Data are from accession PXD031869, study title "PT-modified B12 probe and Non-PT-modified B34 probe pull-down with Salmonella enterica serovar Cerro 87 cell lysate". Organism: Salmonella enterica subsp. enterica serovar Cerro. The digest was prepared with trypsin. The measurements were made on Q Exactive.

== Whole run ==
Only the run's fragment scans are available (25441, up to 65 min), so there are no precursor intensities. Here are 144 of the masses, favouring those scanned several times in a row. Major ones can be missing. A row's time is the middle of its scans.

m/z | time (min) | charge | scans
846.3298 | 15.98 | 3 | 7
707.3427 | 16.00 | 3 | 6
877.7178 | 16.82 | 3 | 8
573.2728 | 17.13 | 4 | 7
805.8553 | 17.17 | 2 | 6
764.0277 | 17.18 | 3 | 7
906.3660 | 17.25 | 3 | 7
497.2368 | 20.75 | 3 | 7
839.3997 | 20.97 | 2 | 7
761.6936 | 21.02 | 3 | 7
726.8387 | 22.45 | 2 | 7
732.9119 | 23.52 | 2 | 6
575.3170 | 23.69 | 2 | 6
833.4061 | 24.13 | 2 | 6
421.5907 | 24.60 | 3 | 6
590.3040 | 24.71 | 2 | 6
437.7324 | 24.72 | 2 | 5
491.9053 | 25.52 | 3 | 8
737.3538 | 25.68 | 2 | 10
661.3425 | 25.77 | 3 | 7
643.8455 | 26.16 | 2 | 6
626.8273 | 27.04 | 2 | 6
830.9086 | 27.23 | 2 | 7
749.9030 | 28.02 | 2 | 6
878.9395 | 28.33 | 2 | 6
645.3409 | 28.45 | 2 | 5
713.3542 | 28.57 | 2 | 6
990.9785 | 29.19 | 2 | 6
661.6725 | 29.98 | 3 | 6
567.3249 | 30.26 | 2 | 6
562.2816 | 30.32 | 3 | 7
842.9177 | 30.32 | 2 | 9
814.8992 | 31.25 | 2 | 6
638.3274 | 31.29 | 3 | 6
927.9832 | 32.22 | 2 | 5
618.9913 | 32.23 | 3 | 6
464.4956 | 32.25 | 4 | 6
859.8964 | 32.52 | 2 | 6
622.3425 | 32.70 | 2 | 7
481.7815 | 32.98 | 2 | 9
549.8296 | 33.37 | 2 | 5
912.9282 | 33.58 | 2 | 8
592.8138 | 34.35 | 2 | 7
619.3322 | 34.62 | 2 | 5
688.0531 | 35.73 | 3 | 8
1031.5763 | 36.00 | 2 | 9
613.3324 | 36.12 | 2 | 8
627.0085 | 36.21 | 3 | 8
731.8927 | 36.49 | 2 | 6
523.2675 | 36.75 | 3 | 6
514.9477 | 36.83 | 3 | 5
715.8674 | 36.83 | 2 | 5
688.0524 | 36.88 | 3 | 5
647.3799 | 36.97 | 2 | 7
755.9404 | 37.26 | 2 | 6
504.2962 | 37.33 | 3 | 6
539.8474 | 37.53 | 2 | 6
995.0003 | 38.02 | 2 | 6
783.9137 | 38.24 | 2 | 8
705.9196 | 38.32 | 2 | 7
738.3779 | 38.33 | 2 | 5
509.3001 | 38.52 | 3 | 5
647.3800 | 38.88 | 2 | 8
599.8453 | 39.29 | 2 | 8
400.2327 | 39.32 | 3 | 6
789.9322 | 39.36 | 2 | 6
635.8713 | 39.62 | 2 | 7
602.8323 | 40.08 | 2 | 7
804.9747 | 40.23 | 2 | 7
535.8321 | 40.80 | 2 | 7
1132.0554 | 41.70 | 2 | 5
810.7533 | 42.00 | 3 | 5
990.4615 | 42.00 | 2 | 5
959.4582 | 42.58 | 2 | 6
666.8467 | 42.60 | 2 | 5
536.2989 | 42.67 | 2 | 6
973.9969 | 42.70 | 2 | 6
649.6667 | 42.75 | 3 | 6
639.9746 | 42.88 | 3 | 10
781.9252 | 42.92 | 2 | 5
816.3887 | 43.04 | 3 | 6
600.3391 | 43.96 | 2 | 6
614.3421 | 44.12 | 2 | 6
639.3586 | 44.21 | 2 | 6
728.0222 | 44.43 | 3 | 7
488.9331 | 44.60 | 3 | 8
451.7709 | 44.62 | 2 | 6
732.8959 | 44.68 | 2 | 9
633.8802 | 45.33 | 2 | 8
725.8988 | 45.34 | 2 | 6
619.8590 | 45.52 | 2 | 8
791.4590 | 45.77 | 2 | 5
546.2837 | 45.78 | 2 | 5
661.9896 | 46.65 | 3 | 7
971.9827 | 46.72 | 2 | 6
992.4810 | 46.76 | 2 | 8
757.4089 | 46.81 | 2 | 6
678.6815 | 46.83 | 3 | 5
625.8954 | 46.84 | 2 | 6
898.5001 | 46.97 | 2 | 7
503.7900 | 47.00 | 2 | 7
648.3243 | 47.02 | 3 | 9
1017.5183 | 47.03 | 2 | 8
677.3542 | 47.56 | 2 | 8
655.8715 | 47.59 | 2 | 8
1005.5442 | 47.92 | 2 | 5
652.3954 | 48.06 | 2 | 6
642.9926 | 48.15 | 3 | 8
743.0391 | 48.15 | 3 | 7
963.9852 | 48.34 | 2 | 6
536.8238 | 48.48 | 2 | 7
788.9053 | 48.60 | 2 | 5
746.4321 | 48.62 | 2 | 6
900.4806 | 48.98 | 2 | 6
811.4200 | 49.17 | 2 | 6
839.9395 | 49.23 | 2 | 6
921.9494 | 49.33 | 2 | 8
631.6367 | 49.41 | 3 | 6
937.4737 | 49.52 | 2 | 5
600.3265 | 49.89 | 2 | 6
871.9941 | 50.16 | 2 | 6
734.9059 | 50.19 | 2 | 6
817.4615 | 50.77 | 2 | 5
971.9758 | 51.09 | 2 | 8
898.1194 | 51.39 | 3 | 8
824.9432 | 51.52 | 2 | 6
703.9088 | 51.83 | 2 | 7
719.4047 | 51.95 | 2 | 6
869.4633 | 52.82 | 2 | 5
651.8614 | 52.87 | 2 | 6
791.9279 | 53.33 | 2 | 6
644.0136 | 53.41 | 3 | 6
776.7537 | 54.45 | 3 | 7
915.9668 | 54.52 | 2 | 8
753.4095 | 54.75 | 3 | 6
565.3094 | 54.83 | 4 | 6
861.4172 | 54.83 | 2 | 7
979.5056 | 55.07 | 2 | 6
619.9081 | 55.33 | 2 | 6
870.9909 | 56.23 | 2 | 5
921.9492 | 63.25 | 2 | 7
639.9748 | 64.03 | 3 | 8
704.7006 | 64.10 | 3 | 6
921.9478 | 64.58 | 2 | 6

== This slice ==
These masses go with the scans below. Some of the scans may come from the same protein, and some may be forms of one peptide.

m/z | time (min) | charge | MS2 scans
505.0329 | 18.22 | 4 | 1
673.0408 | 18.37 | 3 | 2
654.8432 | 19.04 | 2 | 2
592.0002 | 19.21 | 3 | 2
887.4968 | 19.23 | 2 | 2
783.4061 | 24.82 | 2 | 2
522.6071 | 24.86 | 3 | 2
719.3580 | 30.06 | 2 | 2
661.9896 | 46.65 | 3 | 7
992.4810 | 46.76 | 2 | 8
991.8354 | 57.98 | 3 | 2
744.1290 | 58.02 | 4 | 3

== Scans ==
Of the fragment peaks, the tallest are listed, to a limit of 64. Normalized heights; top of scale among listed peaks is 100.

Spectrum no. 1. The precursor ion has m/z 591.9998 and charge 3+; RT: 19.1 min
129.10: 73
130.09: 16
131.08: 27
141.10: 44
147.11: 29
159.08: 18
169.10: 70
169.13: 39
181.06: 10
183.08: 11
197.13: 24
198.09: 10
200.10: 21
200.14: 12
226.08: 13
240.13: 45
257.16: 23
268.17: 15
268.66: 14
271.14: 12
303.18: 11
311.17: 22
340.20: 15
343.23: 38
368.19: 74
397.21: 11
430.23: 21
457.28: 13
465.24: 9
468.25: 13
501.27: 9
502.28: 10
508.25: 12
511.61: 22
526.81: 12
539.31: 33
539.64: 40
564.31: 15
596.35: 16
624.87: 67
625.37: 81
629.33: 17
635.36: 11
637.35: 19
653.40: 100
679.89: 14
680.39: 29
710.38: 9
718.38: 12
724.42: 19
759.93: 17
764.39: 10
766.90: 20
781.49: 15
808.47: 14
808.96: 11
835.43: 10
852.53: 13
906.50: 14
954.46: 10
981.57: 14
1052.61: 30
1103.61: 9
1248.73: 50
What it could be:
#1 GTPAAQPVAEAKPVNPVK | 0.99
Source protein: Negative modulator of initiation of replication (seqA, Q7CQY1)
Interpreted peaks: 129.10 -> y(1)-H2O | 130.09 -> y(1)-NH3 | 131.08 -> a(2) | 147.11 -> y(1) | 159.08 -> b(2) | 240.13 -> internal-PAA | 268.17 -> internal-PVA | 271.14 -> internal-AAQ | 311.17 -> internal-PVN | 343.23 -> y(3) | 368.19 -> internal-PAAQ | 397.21 -> internal-PVAE | 457.28 -> y(4) | 465.24 -> internal-PAAQP | 468.25 -> internal-PVAEA | 508.25 -> b(6)-H2O | 526.81 -> y(10)++ | 539.31 -> y(16)+++ | 539.64 -> y(16)+++ isotope | 564.31 -> internal-PAAQPV | 624.87 -> y(12)++ | 625.37 -> y(12)++ isotope | 653.40 -> y(6) | 679.89 -> y(13)-H2O++ | 680.39 -> y(13)-NH3++ | 724.42 -> y(14)++ | 759.93 -> y(15)++ | 781.49 -> y(7) | 808.47 -> y(16)++ | 852.53 -> y(8) | 981.57 -> y(9) | 1052.61 -> y(10) | 1248.73 -> y(12)

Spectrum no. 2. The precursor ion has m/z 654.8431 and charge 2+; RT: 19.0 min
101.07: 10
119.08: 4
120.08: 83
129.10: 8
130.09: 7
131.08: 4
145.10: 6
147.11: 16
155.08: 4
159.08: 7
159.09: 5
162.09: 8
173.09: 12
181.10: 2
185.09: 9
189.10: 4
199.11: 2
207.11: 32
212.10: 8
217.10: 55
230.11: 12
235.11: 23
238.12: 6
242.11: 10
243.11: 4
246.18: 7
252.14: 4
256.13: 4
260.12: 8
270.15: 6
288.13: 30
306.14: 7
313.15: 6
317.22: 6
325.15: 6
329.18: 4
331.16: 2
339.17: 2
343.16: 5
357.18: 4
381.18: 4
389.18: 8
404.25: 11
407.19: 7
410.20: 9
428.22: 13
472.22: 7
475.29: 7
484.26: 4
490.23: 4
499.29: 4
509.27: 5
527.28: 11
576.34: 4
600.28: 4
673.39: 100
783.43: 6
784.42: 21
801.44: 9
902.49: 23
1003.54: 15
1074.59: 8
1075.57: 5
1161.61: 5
What it could be:
#1 FSATTQPTASAVK | 0.99
Source protein: Negative modulator of initiation of replication (seqA, Q7CQY1)
Interpreted peaks: 101.07 -> imm. Q | 120.08 -> imm. F | 129.10 -> y(1)-H2O | 130.09 -> y(1)-NH3 | 131.08 -> internal-SA-CO | 145.10 -> internal-AT-CO | 147.11 -> y(1) | 155.08 -> internal-AT-H2O | 159.08 -> internal-SA | 173.09 -> internal-AT | 181.10 -> internal-PT-H2O | 199.11 -> internal-PT | 207.11 -> a(2) | 212.10 -> internal-TQ-H2O | 217.10 -> b(2)-H2O | 230.11 -> internal-TQ | 235.11 -> b(2) | 242.11 -> internal-SAT-H2O | 243.11 -> internal-SAT-H2O isotope | 246.18 -> y(2) | 252.14 -> internal-PTA-H2O | 260.12 -> internal-SAT | 270.15 -> internal-PTA | 288.13 -> b(3)-H2O | 306.14 -> b(3) | 313.15 -> internal-TTQ-H2O | 317.22 -> y(3) | 329.18 -> internal-ASAV | 331.16 -> internal-TTQ | 357.18 -> internal-PTAS | 389.18 -> b(4)-H2O | 404.25 -> y(4) | 407.19 -> b(4) | 428.22 -> internal-TTQP | 475.29 -> y(5) | 490.23 -> b(5)-H2O | 527.28 -> internal-PTASAV | 576.34 -> y(6) | 673.39 -> y(7) | 783.43 -> y(8)-H2O | 784.42 -> y(8)-NH3 | 801.44 -> y(8) | 902.49 -> y(9) | 1003.54 -> y(10) | 1074.59 -> y(11) | 1161.61 -> y(12)

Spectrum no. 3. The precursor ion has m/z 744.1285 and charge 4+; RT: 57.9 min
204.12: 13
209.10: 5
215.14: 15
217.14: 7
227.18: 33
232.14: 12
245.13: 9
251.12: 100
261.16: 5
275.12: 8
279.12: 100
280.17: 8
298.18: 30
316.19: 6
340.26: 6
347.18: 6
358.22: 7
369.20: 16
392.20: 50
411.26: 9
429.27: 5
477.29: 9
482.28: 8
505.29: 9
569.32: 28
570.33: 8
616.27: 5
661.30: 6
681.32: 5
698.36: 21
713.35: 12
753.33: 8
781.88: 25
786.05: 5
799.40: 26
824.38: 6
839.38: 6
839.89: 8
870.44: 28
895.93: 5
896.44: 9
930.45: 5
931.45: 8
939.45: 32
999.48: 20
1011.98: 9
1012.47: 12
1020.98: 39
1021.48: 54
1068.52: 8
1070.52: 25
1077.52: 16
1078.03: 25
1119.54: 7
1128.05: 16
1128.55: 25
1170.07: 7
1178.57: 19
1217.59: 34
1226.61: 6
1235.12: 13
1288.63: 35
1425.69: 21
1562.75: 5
What it could be:
#1 FMLILTTLYSLDHHAFAEATESLHGR | 0.99
Source protein: Negative modulator of initiation of replication (seqA, Q7CQY1)
Interpreted peaks: 209.10 -> internal-HA | 215.14 -> internal-LT | 217.14 -> internal-ML-CO | 227.18 -> internal-LI | 232.14 -> y(2) | 245.13 -> internal-ML | 251.12 -> a(2) | 275.12 -> internal-HH | 279.12 -> b(2) | 298.18 -> internal-LTT-H2O | 316.19 -> internal-LTT | 340.26 -> internal-LIL | 358.22 -> internal-MLI | 369.20 -> y(3) | 392.20 -> b(3) | 429.27 -> internal-ILTT | 477.29 -> a(4) | 482.28 -> y(4) | 505.29 -> b(4) | 569.32 -> y(5) | 698.36 -> y(6) | 713.35 -> y(13)++ | 781.88 -> y(14)++ | 786.05 -> y(21)+++ | 799.40 -> y(7) | 870.44 -> y(8) | 895.93 -> y(16)++ | 896.44 -> y(16)++ isotope | 930.45 -> y(17)-H2O++ | 939.45 -> y(17)++ | 999.48 -> y(9) | 1011.98 -> y(18)-H2O++ | 1012.47 -> y(18)-NH3++ | 1020.98 -> y(18)++ | 1021.48 -> y(18)++ isotope | 1068.52 -> y(19)-H2O++ | 1070.52 -> y(10) | 1077.52 -> y(19)++ | 1078.03 -> y(19)++ isotope | 1119.54 -> y(20)-NH3++ | 1128.05 -> y(20)++ | 1128.55 -> y(20)++ isotope | 1178.57 -> y(21)++ | 1217.59 -> y(11) | 1288.63 -> y(12) | 1425.69 -> y(13) | 1562.75 -> y(14)

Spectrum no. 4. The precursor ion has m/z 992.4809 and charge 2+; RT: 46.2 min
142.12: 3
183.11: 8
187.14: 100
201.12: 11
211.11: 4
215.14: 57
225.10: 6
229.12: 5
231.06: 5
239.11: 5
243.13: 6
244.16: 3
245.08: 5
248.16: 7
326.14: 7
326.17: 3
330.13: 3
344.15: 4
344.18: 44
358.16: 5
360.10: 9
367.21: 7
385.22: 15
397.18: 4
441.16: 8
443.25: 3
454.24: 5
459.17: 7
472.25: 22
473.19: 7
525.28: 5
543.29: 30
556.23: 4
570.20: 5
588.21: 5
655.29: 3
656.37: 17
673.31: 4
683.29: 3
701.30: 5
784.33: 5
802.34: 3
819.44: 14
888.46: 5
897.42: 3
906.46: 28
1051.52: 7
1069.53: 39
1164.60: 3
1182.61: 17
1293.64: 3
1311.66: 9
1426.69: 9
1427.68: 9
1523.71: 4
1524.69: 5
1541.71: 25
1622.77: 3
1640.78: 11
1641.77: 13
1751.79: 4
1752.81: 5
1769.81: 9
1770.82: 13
What it could be:
#1 TIEVDDELYSYIASHTK | 0.99
Source protein: Negative modulator of initiation of replication (seqA, Q7CQY1)
Interpreted peaks: 187.14 -> a(2) | 201.12 -> internal-EV-CO | 211.11 -> internal-EV-H2O | 215.14 -> b(2) | 225.10 -> internal-SH | 229.12 -> internal-EV | 231.06 -> internal-DD | 239.11 -> internal-HT | 243.13 -> internal-IE | 245.08 -> internal-DE | 248.16 -> y(2) | 326.14 -> internal-EVD-H2O | 326.17 -> b(3)-H2O | 330.13 -> internal-VDD | 344.15 -> internal-EVD | 344.18 -> b(3) | 358.16 -> internal-DEL | 360.10 -> internal-DDE | 367.21 -> y(3)-H2O | 385.22 -> y(3) | 397.18 -> internal-ASHT | 443.25 -> b(4) | 454.24 -> y(4)-H2O | 472.25 -> y(4) | 473.19 -> internal-DDEL | 525.28 -> y(5)-H2O | 543.29 -> y(5) | 655.29 -> b(6)-H2O | 656.37 -> y(6) | 784.33 -> b(7)-H2O | 802.34 -> b(7) | 819.44 -> y(7) | 888.46 -> y(8)-H2O | 897.42 -> b(8)-H2O | 906.46 -> y(8) | 1051.52 -> y(9)-H2O | 1069.53 -> y(9) | 1164.60 -> y(10)-H2O | 1182.61 -> y(10) | 1293.64 -> y(11)-H2O | 1311.66 -> y(11) | 1426.69 -> y(12) | 1523.71 -> y(13)-H2O | 1524.69 -> y(13)-NH3 | 1541.71 -> y(13) | 1622.77 -> y(14)-H2O | 1640.78 -> y(14) | 1641.77 -> y(14) isotope | 1752.81 -> y(15)-NH3 | 1769.81 -> y(15) | 1770.82 -> y(15) isotope

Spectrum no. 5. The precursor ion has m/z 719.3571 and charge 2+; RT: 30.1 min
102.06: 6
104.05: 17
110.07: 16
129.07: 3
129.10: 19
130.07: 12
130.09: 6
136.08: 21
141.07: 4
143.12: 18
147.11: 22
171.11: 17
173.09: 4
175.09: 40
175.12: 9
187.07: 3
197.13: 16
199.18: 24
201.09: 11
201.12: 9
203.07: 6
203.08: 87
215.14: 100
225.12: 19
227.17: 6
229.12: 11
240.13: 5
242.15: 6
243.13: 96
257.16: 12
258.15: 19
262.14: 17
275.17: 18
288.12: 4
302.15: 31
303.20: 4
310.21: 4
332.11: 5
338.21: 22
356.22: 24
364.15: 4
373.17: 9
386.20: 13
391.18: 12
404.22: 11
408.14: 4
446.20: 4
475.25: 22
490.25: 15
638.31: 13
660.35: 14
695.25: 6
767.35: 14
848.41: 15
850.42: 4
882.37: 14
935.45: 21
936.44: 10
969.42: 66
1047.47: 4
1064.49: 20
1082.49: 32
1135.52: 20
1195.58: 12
What it could be:
#1 ELLLSDEYAEQK | 0.99
Source protein: Negative modulator of initiation of replication (seqA, Q7CQY1)
Interpreted peaks: 102.06 -> a(1) | 129.10 -> y(1)-H2O | 130.09 -> y(1)-NH3 | 136.08 -> imm. Y | 147.11 -> y(1) | 173.09 -> internal-AE-CO | 199.18 -> internal-LL-CO | 201.09 -> internal-AE | 201.12 -> internal-LS | 203.07 -> internal-SD | 215.14 -> a(2) | 225.12 -> b(2)-H2O | 227.17 -> internal-LL | 243.13 -> b(2) | 257.16 -> y(2)-H2O | 258.15 -> y(2)-NH3 | 275.17 -> y(2) | 332.11 -> internal-SDE | 338.21 -> b(3)-H2O | 356.22 -> b(3) | 364.15 -> internal-EYA | 386.20 -> y(3)-H2O | 404.22 -> y(3) | 408.14 -> internal-DEY | 475.25 -> y(4) | 638.31 -> y(5) | 767.35 -> y(6) | 882.37 -> y(7) | 969.42 -> y(8) | 1064.49 -> y(9)-H2O | 1082.49 -> y(9) | 1195.58 -> y(10)
Looks chimeric with: MAVAESGMGIVEDK, charge 2, m/z 718.84; its peaks: 203.08 -> b(2) | 262.14 -> y(2) | 302.15 -> b(3) | 391.18 -> y(3) | 490.25 -> y(4) | 660.35 -> y(6) | 848.41 -> y(8) | 935.45 -> y(9) | 1135.52 -> y(11)

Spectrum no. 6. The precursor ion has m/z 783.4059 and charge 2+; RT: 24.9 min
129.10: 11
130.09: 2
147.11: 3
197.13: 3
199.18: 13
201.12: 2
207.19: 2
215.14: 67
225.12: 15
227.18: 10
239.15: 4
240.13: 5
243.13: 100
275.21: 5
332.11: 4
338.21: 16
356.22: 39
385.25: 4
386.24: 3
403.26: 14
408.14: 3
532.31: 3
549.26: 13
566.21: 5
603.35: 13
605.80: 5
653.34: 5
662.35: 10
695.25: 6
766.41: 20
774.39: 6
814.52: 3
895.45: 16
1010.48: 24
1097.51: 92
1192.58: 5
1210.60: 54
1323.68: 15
Against scan 5, this peptide measures about 128.10 Da heavier. Shared peaks include scan 5's b(2), b(3) and y(1). Moved by the same mass: that scan's y(2) to 403.26 (y(3) here), y(3) to 532.31 (y(4) here), y(4) to 603.35 (y(5) here), y(5) to 766.41 (y(6) here), y(6) to 895.45 (y(7) here).
What it could be:
#1 ELLLSDEYAEQKK | 0.99
Source protein: Negative modulator of initiation of replication (seqA, Q7CQY1)
Interpreted peaks: 129.10 -> y(1)-H2O | 130.09 -> y(1)-NH3 | 147.11 -> y(1) | 199.18 -> internal-LL-CO | 201.12 -> internal-LS | 215.14 -> a(2) | 225.12 -> b(2)-H2O | 227.18 -> internal-LL | 243.13 -> b(2) | 275.21 -> y(2) | 332.11 -> internal-SDE | 338.21 -> b(3)-H2O | 356.22 -> b(3) | 385.25 -> y(3)-H2O | 386.24 -> y(3)-NH3 | 403.26 -> y(3) | 408.14 -> internal-DEY | 532.31 -> y(4) | 549.26 -> y(9)++ | 603.35 -> y(5) | 605.80 -> y(10)++ | 662.35 -> y(11)++ | 766.41 -> y(6) | 774.39 -> precursor-H2O++ | 895.45 -> y(7) | 1010.48 -> y(8) | 1097.51 -> y(9) | 1192.58 -> y(10)-H2O | 1210.60 -> y(10) | 1323.68 -> y(11)

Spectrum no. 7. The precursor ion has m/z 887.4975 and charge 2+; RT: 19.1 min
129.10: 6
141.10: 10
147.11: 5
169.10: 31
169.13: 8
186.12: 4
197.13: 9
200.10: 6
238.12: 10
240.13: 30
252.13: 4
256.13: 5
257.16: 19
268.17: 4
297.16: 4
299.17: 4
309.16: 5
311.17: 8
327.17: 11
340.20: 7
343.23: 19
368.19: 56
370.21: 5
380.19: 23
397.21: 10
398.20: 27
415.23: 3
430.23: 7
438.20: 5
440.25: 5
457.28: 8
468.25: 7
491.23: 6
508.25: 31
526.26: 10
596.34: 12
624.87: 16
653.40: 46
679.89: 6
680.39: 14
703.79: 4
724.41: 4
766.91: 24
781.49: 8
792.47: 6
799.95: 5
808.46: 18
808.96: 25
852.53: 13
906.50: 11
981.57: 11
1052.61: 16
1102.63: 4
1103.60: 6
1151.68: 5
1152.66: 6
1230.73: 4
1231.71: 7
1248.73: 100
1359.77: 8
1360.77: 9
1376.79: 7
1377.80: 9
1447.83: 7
The same neutral mass as scan 1, at another charge and at about the same time. Shared peaks include scan 1's y(7), y(8), y(9), y(10), y(12), y(12)++, y(14)++ and y(16)++.
What it could be:
#1 GTPAAQPVAEAKPVNPVK | 0.99
Source protein: Negative modulator of initiation of replication (seqA, Q7CQY1)
Interpreted peaks: 129.10 -> y(1)-H2O | 141.10 -> internal-PA-CO | 147.11 -> y(1) | 169.10 -> internal-PA | 169.13 -> internal-PV-CO | 197.13 -> internal-PV | 200.10 -> internal-AQ | 238.12 -> b(3)-H2O | 240.13 -> internal-PAA | 256.13 -> b(3) | 268.17 -> internal-PVA | 297.16 -> internal-AQP | 299.17 -> a(4) | 309.16 -> b(4)-H2O | 311.17 -> internal-PVN | 327.17 -> b(4) | 343.23 -> y(3) | 368.19 -> internal-PAAQ | 370.21 -> a(5) | 380.19 -> b(5)-H2O | 398.20 -> b(5) | 440.25 -> y(4)-NH3 | 457.28 -> y(4) | 468.25 -> internal-PVAEA | 508.25 -> b(6)-H2O | 526.26 -> b(6) | 596.34 -> internal-PVAEAK | 624.87 -> y(12)++ | 653.40 -> y(6) | 679.89 -> y(13)-H2O++ | 680.39 -> y(13)-NH3++ | 724.41 -> y(14)++ | 781.49 -> y(7) | 799.95 -> y(16)-NH3++ | 808.46 -> y(16)++ | 808.96 -> y(16)++ isotope | 852.53 -> y(8) | 981.57 -> y(9) | 1052.61 -> y(10) | 1151.68 -> y(11) | 1230.73 -> y(12)-H2O | 1231.71 -> y(12)-NH3 | 1248.73 -> y(12) | 1359.77 -> y(13)-NH3 | 1360.77 -> y(13)-NH3 isotope | 1376.79 -> y(13) | 1377.80 -> y(13) isotope | 1447.83 -> y(14)

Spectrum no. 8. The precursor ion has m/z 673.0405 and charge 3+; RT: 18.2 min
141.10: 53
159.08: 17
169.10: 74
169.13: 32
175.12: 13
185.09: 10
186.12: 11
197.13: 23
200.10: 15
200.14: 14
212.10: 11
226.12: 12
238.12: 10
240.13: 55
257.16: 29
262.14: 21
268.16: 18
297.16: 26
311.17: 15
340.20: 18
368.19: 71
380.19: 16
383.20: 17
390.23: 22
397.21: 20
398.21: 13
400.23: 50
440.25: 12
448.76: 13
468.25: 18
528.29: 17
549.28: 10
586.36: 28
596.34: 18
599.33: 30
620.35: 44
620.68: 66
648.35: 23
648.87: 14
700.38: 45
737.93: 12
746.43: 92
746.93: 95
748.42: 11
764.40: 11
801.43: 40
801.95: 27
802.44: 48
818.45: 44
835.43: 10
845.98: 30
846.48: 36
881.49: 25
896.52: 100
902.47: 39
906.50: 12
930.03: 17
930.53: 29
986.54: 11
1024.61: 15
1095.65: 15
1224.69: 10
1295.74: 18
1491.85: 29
Compared with scan 7, this peptide measures about 243.12 Da heavier. Recurring here: scan 7's b(5). Shifted by that mass: scan 7's y(1) to 390.23 (y(3) here), y(3) to 586.36 (y(5) here), y(6) to 896.52 (y(8) here), y(7) to 1024.61 (y(9) here), y(8) to 1095.65 (y(10) here).
What it could be:
#1 GTPAAQPVAEAKPVNPVKDK | 0.99
Source protein: Negative modulator of initiation of replication (seqA, Q7CQY1)
Interpreted peaks: 159.08 -> b(2) | 238.12 -> b(3)-H2O | 240.13 -> internal-PAA | 262.14 -> y(2) | 268.16 -> internal-PVA | 297.16 -> internal-AQP | 311.17 -> internal-PVN | 368.19 -> internal-PAAQ | 380.19 -> b(5)-H2O | 390.23 -> y(3) | 397.21 -> internal-PVAE | 398.21 -> b(5) | 440.25 -> y(8)-NH3++ | 448.76 -> y(8)++ | 468.25 -> internal-PVAEA | 586.36 -> y(5) | 596.34 -> internal-PVAEAK | 620.35 -> y(18)+++ | 620.68 -> y(18)+++ isotope | 746.43 -> y(14)++ | 746.93 -> y(14)++ isotope | 845.98 -> y(16)++ | 846.48 -> y(16)++ isotope | 881.49 -> y(17)++ | 896.52 -> y(8) | 930.03 -> y(18)++ | 930.53 -> y(18)++ isotope | 1024.61 -> y(9) | 1095.65 -> y(10) | 1224.69 -> y(11) | 1295.74 -> y(12) | 1491.85 -> y(14)

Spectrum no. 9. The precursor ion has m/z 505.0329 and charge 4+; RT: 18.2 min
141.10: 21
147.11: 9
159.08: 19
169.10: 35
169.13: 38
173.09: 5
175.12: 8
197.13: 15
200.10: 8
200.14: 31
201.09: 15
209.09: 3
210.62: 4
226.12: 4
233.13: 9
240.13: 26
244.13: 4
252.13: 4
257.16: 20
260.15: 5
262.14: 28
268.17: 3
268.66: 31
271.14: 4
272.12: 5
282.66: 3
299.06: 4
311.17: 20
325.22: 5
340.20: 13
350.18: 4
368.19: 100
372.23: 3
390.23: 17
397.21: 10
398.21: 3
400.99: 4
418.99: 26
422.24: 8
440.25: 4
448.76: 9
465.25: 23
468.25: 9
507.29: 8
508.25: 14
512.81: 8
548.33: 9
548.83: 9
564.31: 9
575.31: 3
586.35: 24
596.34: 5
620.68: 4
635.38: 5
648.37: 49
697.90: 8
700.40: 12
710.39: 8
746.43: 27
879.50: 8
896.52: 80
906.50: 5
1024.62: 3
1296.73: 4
The same neutral mass as scan 8, in a different charge state and at about the same time. The peaks in common include that scan's b(5), y(2), y(3), y(5), y(8), y(8)++, y(9) and y(14)++.
What it could be:
#1 GTPAAQPVAEAKPVNPVKDK | 0.99
Source protein: Negative modulator of initiation of replication (seqA, Q7CQY1)
Interpreted peaks: 147.11 -> y(1) | 159.08 -> b(2) | 240.13 -> internal-PAA | 244.13 -> y(2)-H2O | 262.14 -> y(2) | 268.17 -> internal-PVA | 271.14 -> internal-AAQ | 272.12 -> internal-AEA | 311.17 -> internal-PVN | 325.22 -> internal-KPV | 368.19 -> internal-PAAQ | 372.23 -> y(3)-H2O | 390.23 -> y(3) | 398.21 -> b(5) | 440.25 -> y(8)-NH3++ | 448.76 -> y(8)++ | 465.25 -> internal-PAAQP | 468.25 -> internal-PVAEA | 507.29 -> internal-PVNPV | 508.25 -> b(6)-H2O | 512.81 -> y(9)++ | 548.33 -> y(10)++ | 548.83 -> y(10)++ isotope | 564.31 -> internal-PAAQPV | 586.35 -> y(5) | 596.34 -> internal-PVAEAK | 648.37 -> y(12)++ | 697.90 -> y(13)++ | 700.40 -> y(6) | 746.43 -> y(14)++ | 896.52 -> y(8) | 1024.62 -> y(9)

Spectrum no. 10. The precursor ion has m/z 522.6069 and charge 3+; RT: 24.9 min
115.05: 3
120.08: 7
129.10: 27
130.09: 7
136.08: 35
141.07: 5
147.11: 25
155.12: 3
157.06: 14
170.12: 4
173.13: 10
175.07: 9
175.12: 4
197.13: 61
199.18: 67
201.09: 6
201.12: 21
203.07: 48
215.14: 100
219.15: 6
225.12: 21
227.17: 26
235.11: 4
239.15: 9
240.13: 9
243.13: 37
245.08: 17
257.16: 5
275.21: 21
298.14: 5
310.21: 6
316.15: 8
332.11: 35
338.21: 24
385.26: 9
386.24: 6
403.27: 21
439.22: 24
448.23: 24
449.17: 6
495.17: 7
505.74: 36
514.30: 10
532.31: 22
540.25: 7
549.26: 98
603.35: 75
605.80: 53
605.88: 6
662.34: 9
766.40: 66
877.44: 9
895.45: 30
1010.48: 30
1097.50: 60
Same neutral mass as scan 6, in a different charge state and at about the same time. Recurring here: that scan's y(5), y(6), y(7), y(8), y(9), y(9)++, y(10)++ and y(11)++.
What it could be:
#1 ELLLSDEYAEQKK | 0.99
Source protein: Negative modulator of initiation of replication (seqA, Q7CQY1)
Interpreted peaks: 129.10 -> y(1)-H2O | 130.09 -> y(1)-NH3 | 136.08 -> imm. Y | 147.11 -> y(1) | 173.13 -> internal-LS-CO | 175.07 -> internal-SD-CO | 199.18 -> internal-LL-CO | 201.09 -> internal-AE | 201.12 -> internal-LS | 203.07 -> internal-SD | 215.14 -> a(2) | 225.12 -> b(2)-H2O | 227.17 -> internal-LL | 235.11 -> internal-YA | 243.13 -> b(2) | 245.08 -> internal-DE | 257.16 -> internal-QK | 275.21 -> y(2) | 298.14 -> internal-LSD-H2O | 316.15 -> internal-LSD | 332.11 -> internal-SDE | 338.21 -> b(3)-H2O | 385.26 -> y(3)-H2O | 386.24 -> y(3)-NH3 | 403.27 -> y(3) | 439.22 -> y(7)-H2O++ | 448.23 -> y(7)++ | 495.17 -> internal-SDEY | 505.74 -> y(8)++ | 514.30 -> y(4)-H2O | 532.31 -> y(4) | 540.25 -> y(9)-H2O++ | 549.26 -> y(9)++ | 603.35 -> y(5) | 605.80 -> y(10)++ | 662.34 -> y(11)++ | 766.40 -> y(6) | 877.44 -> y(7)-H2O | 895.45 -> y(7) | 1010.48 -> y(8) | 1097.50 -> y(9)

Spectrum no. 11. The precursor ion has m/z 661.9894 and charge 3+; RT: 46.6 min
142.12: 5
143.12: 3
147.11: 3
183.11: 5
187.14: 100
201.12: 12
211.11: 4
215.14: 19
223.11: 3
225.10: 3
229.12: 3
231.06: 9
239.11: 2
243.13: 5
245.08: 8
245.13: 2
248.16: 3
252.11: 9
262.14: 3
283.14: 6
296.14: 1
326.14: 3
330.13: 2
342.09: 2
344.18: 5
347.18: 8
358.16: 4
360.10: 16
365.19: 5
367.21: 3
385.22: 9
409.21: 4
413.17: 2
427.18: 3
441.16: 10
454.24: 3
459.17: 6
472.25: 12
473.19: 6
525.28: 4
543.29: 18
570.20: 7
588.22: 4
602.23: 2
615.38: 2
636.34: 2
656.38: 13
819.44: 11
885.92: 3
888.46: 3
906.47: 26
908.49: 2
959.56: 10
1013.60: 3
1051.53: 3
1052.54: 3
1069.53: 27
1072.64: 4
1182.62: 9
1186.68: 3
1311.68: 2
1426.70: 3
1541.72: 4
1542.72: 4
Same neutral mass as scan 4, at another charge and at about the same time. Recurring here: scan 4's y(5), y(6), y(7), y(8), y(9), y(10), y(12) and y(13).
What it could be:
#1 TIEVDDELYSYIASHTK | 0.99
Source protein: Negative modulator of initiation of replication (seqA, Q7CQY1)
Interpreted peaks: 147.11 -> y(1) | 187.14 -> a(2) | 201.12 -> internal-EV-CO | 211.11 -> internal-EV-H2O | 215.14 -> b(2) | 225.10 -> internal-SH | 229.12 -> internal-EV | 231.06 -> internal-DD | 239.11 -> internal-HT | 243.13 -> internal-IE | 245.08 -> internal-DE | 248.16 -> y(2) | 296.14 -> internal-ASH | 330.13 -> internal-VDD | 342.09 -> internal-DDE-H2O | 344.18 -> b(3) | 358.16 -> internal-DEL | 360.10 -> internal-DDE | 367.21 -> y(3)-H2O | 385.22 -> y(3) | 454.24 -> y(4)-H2O | 459.17 -> internal-EVDD | 472.25 -> y(4) | 473.19 -> internal-DDEL | 525.28 -> y(5)-H2O | 543.29 -> y(5) | 656.38 -> y(6) | 819.44 -> y(7) | 888.46 -> y(8)-H2O | 906.47 -> y(8) | 1051.53 -> y(9)-H2O | 1052.54 -> y(9)-H2O isotope | 1069.53 -> y(9) | 1182.62 -> y(10) | 1426.70 -> y(12) | 1541.72 -> y(13) | 1542.72 -> y(13) isotope

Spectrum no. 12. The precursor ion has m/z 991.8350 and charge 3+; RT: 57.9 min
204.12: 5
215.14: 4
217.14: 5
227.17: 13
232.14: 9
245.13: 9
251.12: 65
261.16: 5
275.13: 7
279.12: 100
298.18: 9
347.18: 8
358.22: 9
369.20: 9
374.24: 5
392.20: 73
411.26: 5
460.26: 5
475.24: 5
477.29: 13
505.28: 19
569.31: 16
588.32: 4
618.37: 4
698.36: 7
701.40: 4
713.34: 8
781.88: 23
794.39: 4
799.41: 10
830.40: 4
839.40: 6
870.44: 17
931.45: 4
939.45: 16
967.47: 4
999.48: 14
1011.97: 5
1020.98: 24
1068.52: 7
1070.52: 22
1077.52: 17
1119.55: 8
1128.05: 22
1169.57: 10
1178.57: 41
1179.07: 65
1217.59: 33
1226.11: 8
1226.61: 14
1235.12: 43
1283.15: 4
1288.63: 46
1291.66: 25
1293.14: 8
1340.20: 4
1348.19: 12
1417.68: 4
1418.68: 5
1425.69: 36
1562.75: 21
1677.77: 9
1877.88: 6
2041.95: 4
Same neutral mass as scan 3, in a different charge state and at about the same time. The peaks in common include scan 3's y(13)++, y(14), y(14)++, y(17)++, y(18)++, y(19)++, y(20)++ and y(21)++.
What it could be:
#1 FMLILTTLYSLDHHAFAEATESLHGR | 0.99
Source protein: Negative modulator of initiation of replication (seqA, Q7CQY1)
Interpreted peaks: 215.14 -> internal-LT | 217.14 -> internal-ML-CO | 227.17 -> internal-LI | 232.14 -> y(2) | 245.13 -> internal-ML | 251.12 -> a(2) | 275.13 -> internal-HH | 279.12 -> b(2) | 358.22 -> internal-MLI | 369.20 -> y(3) | 392.20 -> b(3) | 477.29 -> a(4) | 505.28 -> b(4) | 569.31 -> y(5) | 618.37 -> b(5) | 698.36 -> y(6) | 701.40 -> b(6)-H2O | 713.34 -> y(13)++ | 781.88 -> y(14)++ | 799.41 -> y(7) | 870.44 -> y(8) | 939.45 -> y(17)++ | 999.48 -> y(9) | 1011.97 -> y(18)-H2O++ | 1020.98 -> y(18)++ | 1068.52 -> y(19)-H2O++ | 1070.52 -> y(10) | 1077.52 -> y(19)++ | 1128.05 -> y(20)++ | 1169.57 -> y(21)-H2O++ | 1178.57 -> y(21)++ | 1179.07 -> y(21)++ isotope | 1217.59 -> y(11) | 1226.11 -> y(22)-H2O++ | 1226.61 -> y(22)-NH3++ | 1235.12 -> y(22)++ | 1283.15 -> y(23)-NH3++ | 1288.63 -> y(12) | 1291.66 -> y(23)++ | 1348.19 -> y(24)++ | 1425.69 -> y(13) | 1562.75 -> y(14) | 1677.77 -> y(15) | 1877.88 -> y(17)

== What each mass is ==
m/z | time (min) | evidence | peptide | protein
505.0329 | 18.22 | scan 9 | GTPAAQPVAEAKPVNPVKDK | seqA
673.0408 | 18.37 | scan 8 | GTPAAQPVAEAKPVNPVKDK | seqA
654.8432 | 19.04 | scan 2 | FSATTQPTASAVK | seqA
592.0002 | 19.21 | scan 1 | GTPAAQPVAEAKPVNPVK | seqA
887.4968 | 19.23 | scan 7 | GTPAAQPVAEAKPVNPVK | seqA
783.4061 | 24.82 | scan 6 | ELLLSDEYAEQKK | seqA
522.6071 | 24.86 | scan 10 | ELLLSDEYAEQKK | seqA
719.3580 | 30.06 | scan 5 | ELLLSDEYAEQK | seqA
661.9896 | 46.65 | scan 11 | TIEVDDELYSYIASHTK | seqA
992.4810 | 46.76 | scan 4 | TIEVDDELYSYIASHTK | seqA
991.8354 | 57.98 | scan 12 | FMLILTTLYSLDHHAFAEATESLHGR | seqA
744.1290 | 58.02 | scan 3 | FMLILTTLYSLDHHAFAEATESLHGR | seqA

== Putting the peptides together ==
- Scans 1, 2, 3, 4, 5, 6, 7, 8, 9, 10, 11 and 12: 7 peptides of Negative modulator of initiation of replication (seqA, Q7CQY1). These scans cover residues 3-19, 35-67, 73-85 and 90-115 of its 180 residues.